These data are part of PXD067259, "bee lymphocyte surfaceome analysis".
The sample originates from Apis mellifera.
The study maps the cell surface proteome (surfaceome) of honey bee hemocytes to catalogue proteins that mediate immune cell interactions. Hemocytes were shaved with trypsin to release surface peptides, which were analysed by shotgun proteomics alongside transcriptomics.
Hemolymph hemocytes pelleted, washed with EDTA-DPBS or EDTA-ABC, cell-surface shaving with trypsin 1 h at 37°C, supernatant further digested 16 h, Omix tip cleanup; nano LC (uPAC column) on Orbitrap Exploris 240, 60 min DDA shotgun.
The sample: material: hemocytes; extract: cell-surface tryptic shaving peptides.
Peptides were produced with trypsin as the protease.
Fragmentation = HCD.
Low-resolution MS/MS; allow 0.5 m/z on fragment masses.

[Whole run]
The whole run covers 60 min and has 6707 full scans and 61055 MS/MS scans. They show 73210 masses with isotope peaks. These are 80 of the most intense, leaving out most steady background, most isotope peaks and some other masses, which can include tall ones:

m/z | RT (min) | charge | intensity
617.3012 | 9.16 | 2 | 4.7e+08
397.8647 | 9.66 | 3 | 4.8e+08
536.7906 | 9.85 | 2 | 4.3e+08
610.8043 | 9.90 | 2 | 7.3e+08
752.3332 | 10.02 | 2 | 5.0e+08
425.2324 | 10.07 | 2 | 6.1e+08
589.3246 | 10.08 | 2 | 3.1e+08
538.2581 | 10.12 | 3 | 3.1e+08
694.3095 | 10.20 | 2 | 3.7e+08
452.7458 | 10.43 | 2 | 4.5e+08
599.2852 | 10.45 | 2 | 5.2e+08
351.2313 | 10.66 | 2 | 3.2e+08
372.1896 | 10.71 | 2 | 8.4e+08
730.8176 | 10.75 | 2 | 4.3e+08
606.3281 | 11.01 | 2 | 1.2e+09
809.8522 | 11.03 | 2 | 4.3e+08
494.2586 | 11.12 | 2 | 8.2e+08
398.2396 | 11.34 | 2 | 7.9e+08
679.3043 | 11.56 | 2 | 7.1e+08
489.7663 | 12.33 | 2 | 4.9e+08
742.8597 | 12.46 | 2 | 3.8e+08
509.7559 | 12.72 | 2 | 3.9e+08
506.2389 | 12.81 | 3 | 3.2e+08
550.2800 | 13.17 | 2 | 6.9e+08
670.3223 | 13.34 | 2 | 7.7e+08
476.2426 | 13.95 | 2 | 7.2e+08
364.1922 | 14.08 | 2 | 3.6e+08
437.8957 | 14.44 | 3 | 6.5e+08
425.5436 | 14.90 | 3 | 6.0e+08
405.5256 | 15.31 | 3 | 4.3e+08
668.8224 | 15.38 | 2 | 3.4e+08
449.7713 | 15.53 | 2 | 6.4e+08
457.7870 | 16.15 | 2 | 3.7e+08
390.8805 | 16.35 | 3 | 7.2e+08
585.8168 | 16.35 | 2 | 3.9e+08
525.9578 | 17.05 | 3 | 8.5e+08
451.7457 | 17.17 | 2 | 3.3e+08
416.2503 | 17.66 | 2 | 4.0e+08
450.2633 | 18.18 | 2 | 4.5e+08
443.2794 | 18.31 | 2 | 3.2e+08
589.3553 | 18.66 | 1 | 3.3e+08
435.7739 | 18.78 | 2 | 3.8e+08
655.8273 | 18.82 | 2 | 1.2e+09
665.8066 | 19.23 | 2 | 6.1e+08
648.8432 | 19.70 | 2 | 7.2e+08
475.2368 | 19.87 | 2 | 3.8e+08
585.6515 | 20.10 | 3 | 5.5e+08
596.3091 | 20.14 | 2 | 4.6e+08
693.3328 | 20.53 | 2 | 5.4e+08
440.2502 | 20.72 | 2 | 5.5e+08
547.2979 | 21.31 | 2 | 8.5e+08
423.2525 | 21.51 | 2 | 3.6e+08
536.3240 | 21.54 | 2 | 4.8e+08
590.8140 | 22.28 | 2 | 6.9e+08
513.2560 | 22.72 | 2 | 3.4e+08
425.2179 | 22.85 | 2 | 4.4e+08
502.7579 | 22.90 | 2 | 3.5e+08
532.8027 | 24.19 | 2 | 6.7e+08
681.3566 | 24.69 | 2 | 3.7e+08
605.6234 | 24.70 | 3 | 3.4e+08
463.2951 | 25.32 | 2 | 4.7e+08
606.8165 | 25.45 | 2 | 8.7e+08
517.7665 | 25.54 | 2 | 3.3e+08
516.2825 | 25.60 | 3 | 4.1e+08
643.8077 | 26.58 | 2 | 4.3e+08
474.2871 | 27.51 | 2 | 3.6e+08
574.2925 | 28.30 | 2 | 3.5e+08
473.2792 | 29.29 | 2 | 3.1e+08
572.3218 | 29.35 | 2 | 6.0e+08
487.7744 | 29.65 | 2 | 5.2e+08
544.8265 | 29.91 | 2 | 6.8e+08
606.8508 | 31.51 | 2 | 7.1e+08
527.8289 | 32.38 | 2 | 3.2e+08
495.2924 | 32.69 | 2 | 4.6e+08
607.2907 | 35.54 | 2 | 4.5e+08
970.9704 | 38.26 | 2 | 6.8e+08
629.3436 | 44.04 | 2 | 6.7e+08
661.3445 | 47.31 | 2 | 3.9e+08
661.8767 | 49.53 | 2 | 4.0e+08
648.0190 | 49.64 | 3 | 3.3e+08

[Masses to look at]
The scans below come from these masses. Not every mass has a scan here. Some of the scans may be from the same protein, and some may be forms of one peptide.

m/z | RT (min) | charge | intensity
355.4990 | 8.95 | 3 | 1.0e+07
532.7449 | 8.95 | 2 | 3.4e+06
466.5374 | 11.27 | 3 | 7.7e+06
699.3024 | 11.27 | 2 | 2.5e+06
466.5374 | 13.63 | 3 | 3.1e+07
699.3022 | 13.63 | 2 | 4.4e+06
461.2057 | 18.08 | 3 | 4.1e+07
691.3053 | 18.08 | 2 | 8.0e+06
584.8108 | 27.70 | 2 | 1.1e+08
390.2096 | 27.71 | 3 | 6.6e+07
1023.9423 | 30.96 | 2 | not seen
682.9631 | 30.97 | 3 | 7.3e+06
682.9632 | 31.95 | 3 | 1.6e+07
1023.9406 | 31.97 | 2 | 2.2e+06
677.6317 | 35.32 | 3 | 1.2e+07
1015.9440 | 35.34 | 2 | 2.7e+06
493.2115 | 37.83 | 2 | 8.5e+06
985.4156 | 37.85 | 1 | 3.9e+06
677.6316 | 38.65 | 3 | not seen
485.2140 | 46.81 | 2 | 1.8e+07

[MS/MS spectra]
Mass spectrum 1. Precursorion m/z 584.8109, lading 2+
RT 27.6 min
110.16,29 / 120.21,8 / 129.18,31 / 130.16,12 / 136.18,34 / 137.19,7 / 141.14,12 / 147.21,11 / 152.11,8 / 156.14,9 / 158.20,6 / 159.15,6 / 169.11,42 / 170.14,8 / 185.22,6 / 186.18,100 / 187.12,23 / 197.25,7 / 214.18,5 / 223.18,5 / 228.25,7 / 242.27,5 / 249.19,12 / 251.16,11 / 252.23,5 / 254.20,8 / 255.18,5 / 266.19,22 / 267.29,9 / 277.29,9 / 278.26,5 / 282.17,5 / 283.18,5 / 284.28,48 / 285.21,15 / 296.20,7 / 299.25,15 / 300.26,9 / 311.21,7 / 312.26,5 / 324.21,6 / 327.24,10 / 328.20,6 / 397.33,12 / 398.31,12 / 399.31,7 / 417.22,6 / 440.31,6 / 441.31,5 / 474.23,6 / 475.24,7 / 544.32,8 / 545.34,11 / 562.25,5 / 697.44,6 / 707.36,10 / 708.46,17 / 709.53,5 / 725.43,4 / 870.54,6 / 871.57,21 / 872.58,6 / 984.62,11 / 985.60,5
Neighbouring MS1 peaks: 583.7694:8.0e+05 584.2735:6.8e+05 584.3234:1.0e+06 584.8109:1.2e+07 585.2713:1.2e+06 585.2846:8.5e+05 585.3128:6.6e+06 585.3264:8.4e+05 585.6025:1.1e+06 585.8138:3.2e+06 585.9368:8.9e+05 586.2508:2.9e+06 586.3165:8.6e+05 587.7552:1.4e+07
Interpreted peaks:
147.21: y1
284.28: y2
397.33: y3
544.32: y4
707.36: y5
870.54: y6
186.18: b2
299.25: b3
129.18: y1-18
266.19: y2-18
169.11: b2-17
282.17: b3-17
158.20: a2
110.16: Imm-H
120.21: Imm-F
136.18: Imm-Y
Call: GQLYYFLHK (confident)
Protein: Hexamerin 70c (Hex70c, A0A8U1C2Y4)

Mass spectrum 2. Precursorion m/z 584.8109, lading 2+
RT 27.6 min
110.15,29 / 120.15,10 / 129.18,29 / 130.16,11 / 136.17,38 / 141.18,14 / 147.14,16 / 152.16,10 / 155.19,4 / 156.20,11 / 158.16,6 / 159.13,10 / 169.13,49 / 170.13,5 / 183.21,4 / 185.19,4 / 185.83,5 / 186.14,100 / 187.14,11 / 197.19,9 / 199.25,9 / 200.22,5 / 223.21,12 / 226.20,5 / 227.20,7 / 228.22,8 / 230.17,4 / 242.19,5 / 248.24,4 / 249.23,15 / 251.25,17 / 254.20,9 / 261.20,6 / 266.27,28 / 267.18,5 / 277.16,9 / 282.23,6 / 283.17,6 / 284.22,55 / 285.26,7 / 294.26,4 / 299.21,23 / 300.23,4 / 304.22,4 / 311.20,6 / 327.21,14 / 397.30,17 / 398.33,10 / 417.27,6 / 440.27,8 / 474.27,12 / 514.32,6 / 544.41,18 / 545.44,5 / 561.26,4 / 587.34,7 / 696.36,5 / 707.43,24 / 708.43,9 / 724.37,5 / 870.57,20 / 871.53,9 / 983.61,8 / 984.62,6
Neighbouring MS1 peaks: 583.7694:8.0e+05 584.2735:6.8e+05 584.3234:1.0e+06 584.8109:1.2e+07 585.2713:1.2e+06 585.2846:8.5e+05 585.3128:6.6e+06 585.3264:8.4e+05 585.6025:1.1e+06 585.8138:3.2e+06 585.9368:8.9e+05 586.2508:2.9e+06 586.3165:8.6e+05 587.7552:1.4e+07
Same precursor as scan 1 and at about the same time. The peaks in common include that scan's b2, b3, y1, y2, y3, y4, y5 and y6.
Interpreted peaks:
147.14: y1
284.22: y2
397.30: y3
544.41: y4
707.43: y5
870.57: y6
983.61: y7
186.14: b2
299.21: b3
129.18: y1-18
266.27: y2-18
169.13: b2-17
282.23: b3-17
158.16: a2
110.15: Imm-H
120.15: Imm-F
136.17: Imm-Y
545.44: y4 isotope
708.43: y5 isotope
871.53: y6 isotope
984.62: y7 isotope
Call: GQLYYFLHK (confident)
Protein: Hexamerin 70c (Hex70c, A0A8U1C2Y4)

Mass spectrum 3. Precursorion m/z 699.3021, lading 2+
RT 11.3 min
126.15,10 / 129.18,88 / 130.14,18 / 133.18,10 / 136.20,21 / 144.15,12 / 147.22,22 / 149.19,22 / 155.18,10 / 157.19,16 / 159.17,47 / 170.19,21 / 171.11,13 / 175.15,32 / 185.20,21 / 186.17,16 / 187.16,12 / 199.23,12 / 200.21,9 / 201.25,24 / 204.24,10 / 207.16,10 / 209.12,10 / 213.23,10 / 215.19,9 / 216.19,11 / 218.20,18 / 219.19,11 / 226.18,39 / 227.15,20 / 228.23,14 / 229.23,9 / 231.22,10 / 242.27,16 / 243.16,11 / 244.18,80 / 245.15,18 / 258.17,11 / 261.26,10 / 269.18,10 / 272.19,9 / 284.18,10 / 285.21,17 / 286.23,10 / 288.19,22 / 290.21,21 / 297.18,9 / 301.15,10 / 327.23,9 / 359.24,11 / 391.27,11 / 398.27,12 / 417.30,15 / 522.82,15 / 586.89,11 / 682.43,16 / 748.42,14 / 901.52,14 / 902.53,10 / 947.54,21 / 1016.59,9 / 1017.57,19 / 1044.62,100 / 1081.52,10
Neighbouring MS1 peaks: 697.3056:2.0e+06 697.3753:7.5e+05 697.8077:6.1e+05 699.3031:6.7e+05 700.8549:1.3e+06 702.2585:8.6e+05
Interpreted peaks:
147.22: y1
244.18: y2
391.27: y3
129.18: y1-18
226.18: y2-18
290.21: a2
136.20: Imm-Y
Call: WMSSSQYHM(+15.99)PK (tentative)
Protein: Hexamerin 70c (Hex70c, A0A8U1C2Y4), if the peptide is right

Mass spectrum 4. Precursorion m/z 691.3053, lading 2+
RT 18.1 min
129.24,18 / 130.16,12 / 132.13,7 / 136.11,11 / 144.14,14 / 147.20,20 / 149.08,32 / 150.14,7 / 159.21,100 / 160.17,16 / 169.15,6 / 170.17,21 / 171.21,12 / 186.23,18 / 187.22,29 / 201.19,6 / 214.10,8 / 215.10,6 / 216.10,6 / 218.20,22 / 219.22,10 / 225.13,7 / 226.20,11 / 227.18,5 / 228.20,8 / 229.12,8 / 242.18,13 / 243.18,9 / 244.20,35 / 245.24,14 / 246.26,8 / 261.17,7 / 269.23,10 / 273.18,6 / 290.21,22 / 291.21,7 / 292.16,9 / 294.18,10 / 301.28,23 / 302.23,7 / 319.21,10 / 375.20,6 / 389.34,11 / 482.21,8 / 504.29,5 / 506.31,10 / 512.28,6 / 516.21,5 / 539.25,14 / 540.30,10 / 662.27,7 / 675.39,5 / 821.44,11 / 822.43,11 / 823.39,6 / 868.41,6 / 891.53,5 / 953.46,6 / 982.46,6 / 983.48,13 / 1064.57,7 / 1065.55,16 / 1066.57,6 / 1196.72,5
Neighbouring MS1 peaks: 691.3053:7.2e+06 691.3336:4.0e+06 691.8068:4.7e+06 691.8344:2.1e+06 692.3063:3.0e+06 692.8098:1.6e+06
Interpreted peaks:
147.20: y1
244.20: y2
375.20: y3
512.28: y4
675.39: y5
1064.57: y9
129.24: y1-18
226.20: y2-18
290.21: a2
136.11: Imm-Y
Call: WMSSSQYHMPK (confident)
Protein: Hexamerin 70c (Hex70c, A0A8U1C2Y4)

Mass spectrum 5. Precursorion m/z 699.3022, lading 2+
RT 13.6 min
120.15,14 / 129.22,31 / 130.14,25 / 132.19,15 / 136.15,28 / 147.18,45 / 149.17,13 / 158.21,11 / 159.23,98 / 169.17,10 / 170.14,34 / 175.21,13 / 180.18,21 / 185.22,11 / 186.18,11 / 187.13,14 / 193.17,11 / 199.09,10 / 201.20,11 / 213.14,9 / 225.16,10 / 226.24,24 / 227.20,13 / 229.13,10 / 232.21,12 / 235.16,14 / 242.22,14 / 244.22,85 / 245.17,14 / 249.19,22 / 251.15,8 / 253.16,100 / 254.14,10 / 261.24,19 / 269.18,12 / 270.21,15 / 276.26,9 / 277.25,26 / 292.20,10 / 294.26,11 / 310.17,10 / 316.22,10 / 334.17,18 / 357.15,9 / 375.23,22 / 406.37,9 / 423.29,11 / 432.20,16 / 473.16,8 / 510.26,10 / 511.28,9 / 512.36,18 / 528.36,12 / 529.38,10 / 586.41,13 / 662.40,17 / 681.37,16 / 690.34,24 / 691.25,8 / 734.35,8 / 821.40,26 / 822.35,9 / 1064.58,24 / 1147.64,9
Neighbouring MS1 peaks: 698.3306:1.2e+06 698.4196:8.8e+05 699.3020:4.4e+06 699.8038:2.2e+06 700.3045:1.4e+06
Relative to scan 4, this peptide measures about 15.99 Da heavier. Recurring here: scan 4's y1, y2, y3, y4 and y9.
Interpreted peaks:
147.18: y1
244.22: y2
375.23: y3
512.36: y4
1064.58: y9
334.17: b2
129.22: y1-18
226.24: y2-18
357.15: y3-18
316.22: b2-18
690.34: parent-18^2
136.15: Imm-Y
Call: WM(+15.99)SSSQYHMPK (confident)
Protein: Hexamerin 70c (Hex70c, A0A8U1C2Y4)

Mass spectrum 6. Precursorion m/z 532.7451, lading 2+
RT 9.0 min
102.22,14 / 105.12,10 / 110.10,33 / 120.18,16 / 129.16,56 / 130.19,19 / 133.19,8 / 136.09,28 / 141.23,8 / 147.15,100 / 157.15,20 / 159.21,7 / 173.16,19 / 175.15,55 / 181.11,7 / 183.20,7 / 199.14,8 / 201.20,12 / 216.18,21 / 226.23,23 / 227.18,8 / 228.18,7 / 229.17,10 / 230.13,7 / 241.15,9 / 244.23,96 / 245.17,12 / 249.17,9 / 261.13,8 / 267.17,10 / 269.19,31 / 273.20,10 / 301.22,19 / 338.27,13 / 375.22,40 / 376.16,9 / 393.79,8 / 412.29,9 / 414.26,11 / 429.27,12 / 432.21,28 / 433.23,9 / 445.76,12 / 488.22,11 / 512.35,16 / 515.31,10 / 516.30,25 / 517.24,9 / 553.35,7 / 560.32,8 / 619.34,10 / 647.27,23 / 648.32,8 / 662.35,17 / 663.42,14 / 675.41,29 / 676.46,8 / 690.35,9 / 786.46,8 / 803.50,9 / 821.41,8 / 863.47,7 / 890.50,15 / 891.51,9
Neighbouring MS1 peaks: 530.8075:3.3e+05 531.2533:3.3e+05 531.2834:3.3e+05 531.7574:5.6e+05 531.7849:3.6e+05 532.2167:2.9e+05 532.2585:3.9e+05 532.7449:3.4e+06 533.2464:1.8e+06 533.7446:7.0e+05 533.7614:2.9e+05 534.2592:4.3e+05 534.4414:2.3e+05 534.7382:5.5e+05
Compared with scan 4, the neutral mass is about 317.12 Da lighter. Recurring here: scan 4's y2, y3, y4 and y5.
Interpreted peaks:
244.23: y2
375.22: y3
512.35: y4
675.41: y5
338.27: y5^2
803.50: y6
890.50: y7
445.76: y7^2
175.15: b2
553.35: b5
690.35: b6
821.41: b7
129.16: y1-18
226.23: y2-18
786.46: y6-17
157.15: b2-18
662.35: a6
147.15: y1 or a2
110.10: Imm-H
136.09: Imm-Y
376.16: y3 isotope
676.46: y5 isotope
891.51: y7 isotope
Call: SSSQYHMPK (confident)
Protein: Hexamerin 70c (Hex70c, A0A8U1C2Y4)

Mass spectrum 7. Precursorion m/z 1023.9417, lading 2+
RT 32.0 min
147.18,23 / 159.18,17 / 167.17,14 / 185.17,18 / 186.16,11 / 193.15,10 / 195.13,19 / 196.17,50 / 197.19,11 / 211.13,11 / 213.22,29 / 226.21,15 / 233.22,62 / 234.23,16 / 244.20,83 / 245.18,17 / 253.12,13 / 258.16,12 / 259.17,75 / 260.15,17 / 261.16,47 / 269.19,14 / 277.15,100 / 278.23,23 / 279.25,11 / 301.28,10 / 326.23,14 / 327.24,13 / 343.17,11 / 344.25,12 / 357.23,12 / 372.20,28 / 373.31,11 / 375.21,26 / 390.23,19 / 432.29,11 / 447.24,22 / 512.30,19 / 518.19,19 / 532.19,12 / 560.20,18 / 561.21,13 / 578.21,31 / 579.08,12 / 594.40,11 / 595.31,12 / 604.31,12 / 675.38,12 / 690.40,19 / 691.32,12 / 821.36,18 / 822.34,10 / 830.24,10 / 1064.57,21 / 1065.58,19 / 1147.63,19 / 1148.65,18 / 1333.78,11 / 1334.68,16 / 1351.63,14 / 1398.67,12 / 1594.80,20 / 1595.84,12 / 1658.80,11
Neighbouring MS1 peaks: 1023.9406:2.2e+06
Against scan 5, this peptide measures about 649.28 Da heavier. The peaks in common include that scan's y1, y2, y3, y4 and y9.
Interpreted peaks:
147.18: y1
244.20: y2
375.21: y3
512.30: y4
675.38: y5
1064.57: y9
277.15: b2
390.23: b3
226.21: y2-18
357.23: y3-18
259.17: b2-18
372.20: b3-18
159.18: Imm-W
Call: EM(+15.99)LPYWM(+15.99)SSSQYHMPK (confident)
Protein: Hexamerin 70c (Hex70c, A0A8U1C2Y4)

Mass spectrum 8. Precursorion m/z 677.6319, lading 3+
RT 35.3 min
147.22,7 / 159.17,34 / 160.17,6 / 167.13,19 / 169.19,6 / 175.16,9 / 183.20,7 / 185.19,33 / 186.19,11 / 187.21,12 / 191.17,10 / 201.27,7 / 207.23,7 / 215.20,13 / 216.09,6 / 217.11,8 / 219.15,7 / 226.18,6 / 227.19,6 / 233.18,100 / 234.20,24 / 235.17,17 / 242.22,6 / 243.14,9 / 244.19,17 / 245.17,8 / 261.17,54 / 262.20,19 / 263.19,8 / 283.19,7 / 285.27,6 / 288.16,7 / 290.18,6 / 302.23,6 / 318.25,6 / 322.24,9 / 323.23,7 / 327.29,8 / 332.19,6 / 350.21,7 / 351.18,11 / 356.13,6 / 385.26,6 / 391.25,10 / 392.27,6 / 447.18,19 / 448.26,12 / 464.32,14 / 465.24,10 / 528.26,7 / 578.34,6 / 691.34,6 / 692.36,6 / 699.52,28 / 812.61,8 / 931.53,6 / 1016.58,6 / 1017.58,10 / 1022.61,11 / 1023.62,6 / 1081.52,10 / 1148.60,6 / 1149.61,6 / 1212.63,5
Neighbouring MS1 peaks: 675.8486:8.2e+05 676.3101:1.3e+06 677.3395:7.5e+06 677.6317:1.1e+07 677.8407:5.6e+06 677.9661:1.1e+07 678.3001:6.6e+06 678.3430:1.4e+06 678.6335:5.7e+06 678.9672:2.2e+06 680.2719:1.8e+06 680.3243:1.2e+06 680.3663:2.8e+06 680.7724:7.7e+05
Relative to scan 7, the neutral mass is about 15.99 Da lighter. The peaks in common include scan 7's y1 and y2. Moved by the same mass: that scan's b2 to 261.17.
Interpreted peaks:
147.22: y1
244.19: y2
391.25: y3
528.26: y4
691.34: y5
699.52: y11^2
261.17: b2
1212.63: b10
226.18: y2-18
227.19: y2-17
243.14: b2-18
356.13: b3-18
233.18: a2
159.17: Imm-W
Call: EMLPYWMSSSQYHM(+15.99)PK (confident)
Protein: Hexamerin 70c (Hex70c, A0A8U1C2Y4)

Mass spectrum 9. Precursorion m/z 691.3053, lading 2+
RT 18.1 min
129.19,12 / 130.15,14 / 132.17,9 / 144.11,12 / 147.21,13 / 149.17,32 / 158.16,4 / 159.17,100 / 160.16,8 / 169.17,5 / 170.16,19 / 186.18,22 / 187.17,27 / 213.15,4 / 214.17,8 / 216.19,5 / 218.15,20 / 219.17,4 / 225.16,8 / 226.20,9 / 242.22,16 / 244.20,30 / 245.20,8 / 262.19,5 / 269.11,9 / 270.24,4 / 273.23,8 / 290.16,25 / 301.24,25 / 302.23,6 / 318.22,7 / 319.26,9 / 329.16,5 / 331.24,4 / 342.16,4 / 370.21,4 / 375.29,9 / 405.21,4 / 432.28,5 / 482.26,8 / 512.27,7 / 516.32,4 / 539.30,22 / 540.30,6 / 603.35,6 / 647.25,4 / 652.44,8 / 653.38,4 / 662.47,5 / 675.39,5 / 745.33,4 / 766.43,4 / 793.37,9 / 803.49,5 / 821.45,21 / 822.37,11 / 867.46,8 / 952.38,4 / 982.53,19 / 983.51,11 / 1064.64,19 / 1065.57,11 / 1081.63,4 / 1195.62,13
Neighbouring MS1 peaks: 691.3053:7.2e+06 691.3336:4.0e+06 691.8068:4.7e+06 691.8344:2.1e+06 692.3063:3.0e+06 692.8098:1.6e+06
The same precursor as scan 4 and at about the same time. Shared peaks include scan 4's y1, y2, y3, y4, y5 and y9.
Interpreted peaks:
147.21: y1
244.20: y2
375.29: y3
512.27: y4
675.39: y5
803.49: y6
1064.64: y9
1195.62: y10
318.22: b2
405.21: b3
129.19: y1-18
130.15: y1-17
226.20: y2-18
290.16: a2
1065.57: y9 isotope
Call: WMSSSQYHMPK (confident)
Protein: Hexamerin 70c (Hex70c, A0A8U1C2Y4)

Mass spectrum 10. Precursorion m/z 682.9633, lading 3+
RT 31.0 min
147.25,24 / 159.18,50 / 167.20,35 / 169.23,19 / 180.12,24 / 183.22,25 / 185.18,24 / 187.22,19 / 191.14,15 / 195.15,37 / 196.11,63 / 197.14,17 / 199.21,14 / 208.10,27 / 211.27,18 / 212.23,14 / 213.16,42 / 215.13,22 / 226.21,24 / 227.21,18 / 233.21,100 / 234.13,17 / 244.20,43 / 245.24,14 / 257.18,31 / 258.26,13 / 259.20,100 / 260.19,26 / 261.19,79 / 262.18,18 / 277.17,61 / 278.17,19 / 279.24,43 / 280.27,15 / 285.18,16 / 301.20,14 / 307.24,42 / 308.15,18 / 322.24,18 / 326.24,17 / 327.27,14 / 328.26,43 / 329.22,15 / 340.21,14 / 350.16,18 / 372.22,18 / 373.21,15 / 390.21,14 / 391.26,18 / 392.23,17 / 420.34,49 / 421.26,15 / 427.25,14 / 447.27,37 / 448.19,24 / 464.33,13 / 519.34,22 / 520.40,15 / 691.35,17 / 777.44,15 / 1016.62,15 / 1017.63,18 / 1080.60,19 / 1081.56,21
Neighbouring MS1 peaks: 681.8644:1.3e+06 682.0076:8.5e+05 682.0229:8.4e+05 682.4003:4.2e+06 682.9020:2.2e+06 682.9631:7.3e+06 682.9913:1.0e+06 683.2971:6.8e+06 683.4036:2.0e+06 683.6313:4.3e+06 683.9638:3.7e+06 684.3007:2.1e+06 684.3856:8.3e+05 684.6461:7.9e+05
The same neutral mass as scan 7, at another charge. A modification may sit on another residue here, which would move the fragments between the two sites. Shared peaks include scan 7's b2, b3, y1 and y2.
Interpreted peaks:
147.25: y1
244.20: y2
391.26: y3
691.35: y5
1080.60: y9
277.17: b2
390.21: b3
226.21: y2-18
259.20: b2-18
372.22: b3-18
159.18: Imm-W
Call: EM(+15.99)LPYWMSSSQYHM(+15.99)PK (fairly confident)
Protein: Hexamerin 70c (Hex70c, A0A8U1C2Y4)

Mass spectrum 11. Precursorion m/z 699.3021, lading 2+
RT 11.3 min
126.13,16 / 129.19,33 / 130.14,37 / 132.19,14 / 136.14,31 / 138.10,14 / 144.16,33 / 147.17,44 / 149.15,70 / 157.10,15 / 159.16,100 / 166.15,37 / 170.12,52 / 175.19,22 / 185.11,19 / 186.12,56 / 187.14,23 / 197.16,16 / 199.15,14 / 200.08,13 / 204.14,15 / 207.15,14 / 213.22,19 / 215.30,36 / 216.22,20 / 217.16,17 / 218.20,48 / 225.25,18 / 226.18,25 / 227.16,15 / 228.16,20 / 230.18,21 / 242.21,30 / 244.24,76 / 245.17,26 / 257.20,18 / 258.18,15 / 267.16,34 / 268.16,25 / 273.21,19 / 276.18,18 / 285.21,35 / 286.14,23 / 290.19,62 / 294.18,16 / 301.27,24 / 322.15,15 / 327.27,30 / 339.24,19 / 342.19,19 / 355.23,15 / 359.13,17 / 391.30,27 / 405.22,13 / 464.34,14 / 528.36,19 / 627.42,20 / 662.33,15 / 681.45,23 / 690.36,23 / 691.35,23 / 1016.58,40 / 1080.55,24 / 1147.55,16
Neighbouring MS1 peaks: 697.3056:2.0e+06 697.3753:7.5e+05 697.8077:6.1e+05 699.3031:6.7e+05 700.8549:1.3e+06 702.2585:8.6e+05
Compared with scan 4, this peptide measures about 15.99 Da heavier. The peaks in common include that scan's y1 and y2. Moved by the same mass: that scan's y3 to 391.30, y4 to 528.36, y9 to 1080.55.
Interpreted peaks:
147.17: y1
244.24: y2
391.30: y3
528.36: y4
1080.55: y9
405.22: b3
129.19: y1-18
226.18: y2-18
290.19: a2
464.34: a4
136.14: Imm-Y
Call: WMSSSQYHM(+15.99)PK (confident)
Protein: Hexamerin 70c (Hex70c, A0A8U1C2Y4)

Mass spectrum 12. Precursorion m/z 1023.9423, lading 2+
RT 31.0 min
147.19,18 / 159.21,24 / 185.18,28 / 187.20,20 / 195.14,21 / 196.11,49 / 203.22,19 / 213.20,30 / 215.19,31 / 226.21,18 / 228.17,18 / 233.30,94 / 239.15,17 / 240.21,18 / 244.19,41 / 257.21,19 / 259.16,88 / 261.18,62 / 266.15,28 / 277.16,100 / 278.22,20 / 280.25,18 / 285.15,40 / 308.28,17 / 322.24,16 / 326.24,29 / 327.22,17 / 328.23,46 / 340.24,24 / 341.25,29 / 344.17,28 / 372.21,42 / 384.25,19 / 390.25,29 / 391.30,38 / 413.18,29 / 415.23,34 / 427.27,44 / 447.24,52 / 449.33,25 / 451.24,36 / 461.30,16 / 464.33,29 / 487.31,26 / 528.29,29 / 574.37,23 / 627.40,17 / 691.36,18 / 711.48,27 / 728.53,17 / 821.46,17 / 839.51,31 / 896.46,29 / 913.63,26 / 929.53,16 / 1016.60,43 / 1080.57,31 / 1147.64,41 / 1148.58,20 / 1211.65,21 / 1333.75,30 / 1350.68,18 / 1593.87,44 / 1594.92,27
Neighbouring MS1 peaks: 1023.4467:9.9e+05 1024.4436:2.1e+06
Same precursor as scan 7. A modification may sit on another residue here, which would move the fragments between the two sites. Shared peaks include that scan's b2, b3, y1 and y2.
Interpreted peaks:
147.19: y1
244.19: y2
391.30: y3
528.29: y4
691.36: y5
1080.57: y9
1211.65: y10
277.16: b2
390.25: b3
487.31: b4
226.21: y2-18
259.16: b2-18
372.21: b3-18
159.21: Imm-W
Call: EM(+15.99)LPYWMSSSQYHM(+15.99)PK (confident)
Protein: Hexamerin 70c (Hex70c, A0A8U1C2Y4)

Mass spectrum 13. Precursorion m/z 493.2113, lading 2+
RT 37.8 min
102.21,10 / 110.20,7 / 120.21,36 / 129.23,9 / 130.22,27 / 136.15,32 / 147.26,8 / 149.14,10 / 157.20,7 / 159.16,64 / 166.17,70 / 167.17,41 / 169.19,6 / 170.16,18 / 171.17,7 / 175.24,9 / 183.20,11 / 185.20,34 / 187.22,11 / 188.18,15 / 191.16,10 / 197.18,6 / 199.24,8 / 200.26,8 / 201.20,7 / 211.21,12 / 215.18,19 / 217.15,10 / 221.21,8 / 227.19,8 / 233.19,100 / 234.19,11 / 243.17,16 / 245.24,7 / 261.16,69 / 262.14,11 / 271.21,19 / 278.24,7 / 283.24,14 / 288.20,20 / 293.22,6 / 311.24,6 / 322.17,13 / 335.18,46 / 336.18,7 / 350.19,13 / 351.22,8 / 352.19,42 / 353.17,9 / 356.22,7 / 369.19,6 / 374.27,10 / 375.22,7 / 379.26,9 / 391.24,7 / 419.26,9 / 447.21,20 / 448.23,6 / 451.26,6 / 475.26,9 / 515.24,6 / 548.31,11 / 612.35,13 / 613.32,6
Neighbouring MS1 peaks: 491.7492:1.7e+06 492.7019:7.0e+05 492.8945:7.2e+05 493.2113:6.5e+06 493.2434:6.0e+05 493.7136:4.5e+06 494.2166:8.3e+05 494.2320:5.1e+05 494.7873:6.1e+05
Interpreted peaks:
166.17: y1
352.19: y2
515.24: y3
612.35: y4
261.16: b2
374.27: b3
243.17: b2-18
356.22: b3-18
102.21: a1
233.19: a2
136.15: Imm-Y
159.16: Imm-W
353.17: y2 isotope
613.32: y4 isotope
Call: EMLPYWM(+15.99) (confident)
Protein: Hexamerin 70c (Hex70c, A0A8U1C2Y4)

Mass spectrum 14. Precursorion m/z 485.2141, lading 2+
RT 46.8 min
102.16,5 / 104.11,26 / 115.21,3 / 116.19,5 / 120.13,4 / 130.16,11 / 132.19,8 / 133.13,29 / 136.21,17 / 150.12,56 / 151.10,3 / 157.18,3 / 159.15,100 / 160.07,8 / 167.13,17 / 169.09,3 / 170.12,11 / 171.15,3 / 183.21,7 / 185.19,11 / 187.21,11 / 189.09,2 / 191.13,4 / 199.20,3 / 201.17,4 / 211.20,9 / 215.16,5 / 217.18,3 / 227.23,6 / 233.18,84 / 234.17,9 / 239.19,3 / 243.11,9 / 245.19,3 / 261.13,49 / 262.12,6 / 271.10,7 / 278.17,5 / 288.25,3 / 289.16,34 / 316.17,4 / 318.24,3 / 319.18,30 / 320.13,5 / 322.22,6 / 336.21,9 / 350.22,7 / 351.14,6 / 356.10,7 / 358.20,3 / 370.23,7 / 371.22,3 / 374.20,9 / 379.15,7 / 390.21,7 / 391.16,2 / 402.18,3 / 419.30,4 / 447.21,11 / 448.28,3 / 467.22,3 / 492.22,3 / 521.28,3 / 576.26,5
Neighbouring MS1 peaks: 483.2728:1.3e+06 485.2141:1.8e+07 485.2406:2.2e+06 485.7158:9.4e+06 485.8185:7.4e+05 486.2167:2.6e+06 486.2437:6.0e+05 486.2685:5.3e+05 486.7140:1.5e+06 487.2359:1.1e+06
Relative to scan 13, the neutral mass is about 15.99 Da lighter. The peaks in common include that scan's b2 and b3. Moved by the same mass: that scan's y1 to 150.12, y2 to 336.21.
Interpreted peaks:
150.12: y1
336.21: y2
261.13: b2
374.20: b3
243.11: b2-18
102.16: a1
233.18: a2
104.11: Imm-M
136.21: Imm-Y
159.15: Imm-W
Call: EMLPYWM (leaning)
Protein: Hexamerin 70c (Hex70c, A0A8U1C2Y4), if the peptide is right

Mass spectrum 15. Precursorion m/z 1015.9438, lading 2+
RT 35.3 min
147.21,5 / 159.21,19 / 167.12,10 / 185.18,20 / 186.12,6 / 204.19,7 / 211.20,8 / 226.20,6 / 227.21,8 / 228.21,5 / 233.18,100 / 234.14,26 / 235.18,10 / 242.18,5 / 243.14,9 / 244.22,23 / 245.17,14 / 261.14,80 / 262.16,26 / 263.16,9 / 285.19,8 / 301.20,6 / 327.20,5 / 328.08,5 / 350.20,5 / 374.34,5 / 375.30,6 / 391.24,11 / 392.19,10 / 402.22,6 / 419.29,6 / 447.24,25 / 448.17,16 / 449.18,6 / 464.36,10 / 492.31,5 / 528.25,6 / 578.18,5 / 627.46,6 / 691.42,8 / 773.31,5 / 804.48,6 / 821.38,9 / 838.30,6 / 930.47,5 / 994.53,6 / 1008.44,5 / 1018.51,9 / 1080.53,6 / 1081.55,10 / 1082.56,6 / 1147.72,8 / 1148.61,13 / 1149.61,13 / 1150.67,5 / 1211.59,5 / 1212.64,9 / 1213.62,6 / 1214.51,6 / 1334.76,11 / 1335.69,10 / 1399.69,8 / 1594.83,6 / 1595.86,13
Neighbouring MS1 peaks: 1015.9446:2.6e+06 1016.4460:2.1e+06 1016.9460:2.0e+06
Same neutral mass as scan 8, at another charge and at about the same time. Shared peaks include scan 8's b2, b10, y1, y2, y3, y4 and y5.
Interpreted peaks:
147.21: y1
244.22: y2
391.24: y3
528.25: y4
691.42: y5
1080.53: y9
1211.59: y10
261.14: b2
1212.64: b10
226.20: y2-18
227.21: y2-17
243.14: b2-18
233.18: a2
159.21: Imm-W
1213.62: b10 isotope
Call: EMLPYWMSSSQYHM(+15.99)PK (confident)
Protein: Hexamerin 70c (Hex70c, A0A8U1C2Y4)

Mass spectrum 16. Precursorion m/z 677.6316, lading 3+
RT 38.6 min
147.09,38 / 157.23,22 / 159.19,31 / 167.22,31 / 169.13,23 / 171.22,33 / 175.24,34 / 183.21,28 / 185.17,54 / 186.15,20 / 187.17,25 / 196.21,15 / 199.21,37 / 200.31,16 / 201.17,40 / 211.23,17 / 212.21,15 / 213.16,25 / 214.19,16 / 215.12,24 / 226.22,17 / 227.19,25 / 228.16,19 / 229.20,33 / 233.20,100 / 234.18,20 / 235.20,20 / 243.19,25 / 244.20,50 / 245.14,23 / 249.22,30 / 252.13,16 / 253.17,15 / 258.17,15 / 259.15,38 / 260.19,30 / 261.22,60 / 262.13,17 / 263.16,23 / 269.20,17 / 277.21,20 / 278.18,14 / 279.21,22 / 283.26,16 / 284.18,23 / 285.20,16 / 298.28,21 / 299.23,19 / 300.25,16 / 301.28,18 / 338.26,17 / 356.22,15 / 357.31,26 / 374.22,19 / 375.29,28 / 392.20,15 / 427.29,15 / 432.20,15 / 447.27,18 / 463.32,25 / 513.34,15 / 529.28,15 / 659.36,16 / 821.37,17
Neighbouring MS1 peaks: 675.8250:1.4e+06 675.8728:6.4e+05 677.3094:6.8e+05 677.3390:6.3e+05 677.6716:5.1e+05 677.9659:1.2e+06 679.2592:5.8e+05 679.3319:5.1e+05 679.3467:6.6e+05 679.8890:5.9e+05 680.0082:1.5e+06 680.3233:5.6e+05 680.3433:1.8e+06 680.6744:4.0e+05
The same neutral mass as scan 15, at another charge, but 3 min later. A modification may sit on another residue here, which would move the fragments between the two sites. Recurring here: scan 15's b2, y1 and y2.
Interpreted peaks:
147.09: y1
244.20: y2
375.29: y3
261.22: b2
374.22: b3
226.22: y2-18
243.19: b2-18
356.22: b3-18
233.20: a2
159.19: Imm-W
Call: EMLPYWM(+15.99)SSSQYHMPK (leaning); or EM(+15.99)LPYWMSSSQYHMPK (doubtful)
Protein: Hexamerin 70c (Hex70c, A0A8U1C2Y4)

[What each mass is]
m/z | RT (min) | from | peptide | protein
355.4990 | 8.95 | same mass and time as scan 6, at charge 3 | SSSQYHMPK | Hex70c
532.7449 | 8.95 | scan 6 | SSSQYHMPK | Hex70c
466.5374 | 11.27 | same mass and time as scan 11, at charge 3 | WMSSSQYHM(+15.99)PK | Hex70c
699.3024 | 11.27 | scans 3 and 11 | WMSSSQYHM(+15.99)PK | Hex70c
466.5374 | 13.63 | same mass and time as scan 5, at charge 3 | WM(+15.99)SSSQYHMPK | Hex70c
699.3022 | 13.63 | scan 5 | WM(+15.99)SSSQYHMPK | Hex70c
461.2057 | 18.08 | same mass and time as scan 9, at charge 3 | WMSSSQYHMPK | Hex70c
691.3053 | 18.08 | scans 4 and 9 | WMSSSQYHMPK | Hex70c
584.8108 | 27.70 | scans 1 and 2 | GQLYYFLHK | Hex70c
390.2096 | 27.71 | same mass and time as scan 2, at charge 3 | GQLYYFLHK | Hex70c
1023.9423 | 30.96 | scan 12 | EM(+15.99)LPYWMSSSQYHM(+15.99)PK | Hex70c
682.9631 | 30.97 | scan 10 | EM(+15.99)LPYWMSSSQYHM(+15.99)PK | Hex70c
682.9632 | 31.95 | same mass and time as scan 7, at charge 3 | EM(+15.99)LPYWM(+15.99)SSSQYHMPK | Hex70c
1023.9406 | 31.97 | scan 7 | EM(+15.99)LPYWM(+15.99)SSSQYHMPK | Hex70c
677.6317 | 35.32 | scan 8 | EMLPYWMSSSQYHM(+15.99)PK | Hex70c
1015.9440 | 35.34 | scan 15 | EMLPYWMSSSQYHM(+15.99)PK | Hex70c
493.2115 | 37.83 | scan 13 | EMLPYWM(+15.99) | Hex70c
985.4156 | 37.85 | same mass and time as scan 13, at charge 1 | EMLPYWM(+15.99) | Hex70c
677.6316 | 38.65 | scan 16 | EMLPYWM(+15.99)SSSQYHMPK (site uncertain) | Hex70c
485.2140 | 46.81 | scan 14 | EMLPYWM (uncertain) | Hex70c, if the peptide is right

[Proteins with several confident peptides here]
- Scans 1, 2, 4, 5, 6, 7, 8, 9, 10, 11, 12, 13, 15 and 16: 5 peptides of Hexamerin 70c (Hex70c, A0A8U1C2Y4). These scans cover residues 239-254 and 258-266 of its 686 residues. Scans 3 and 14 may belong here too.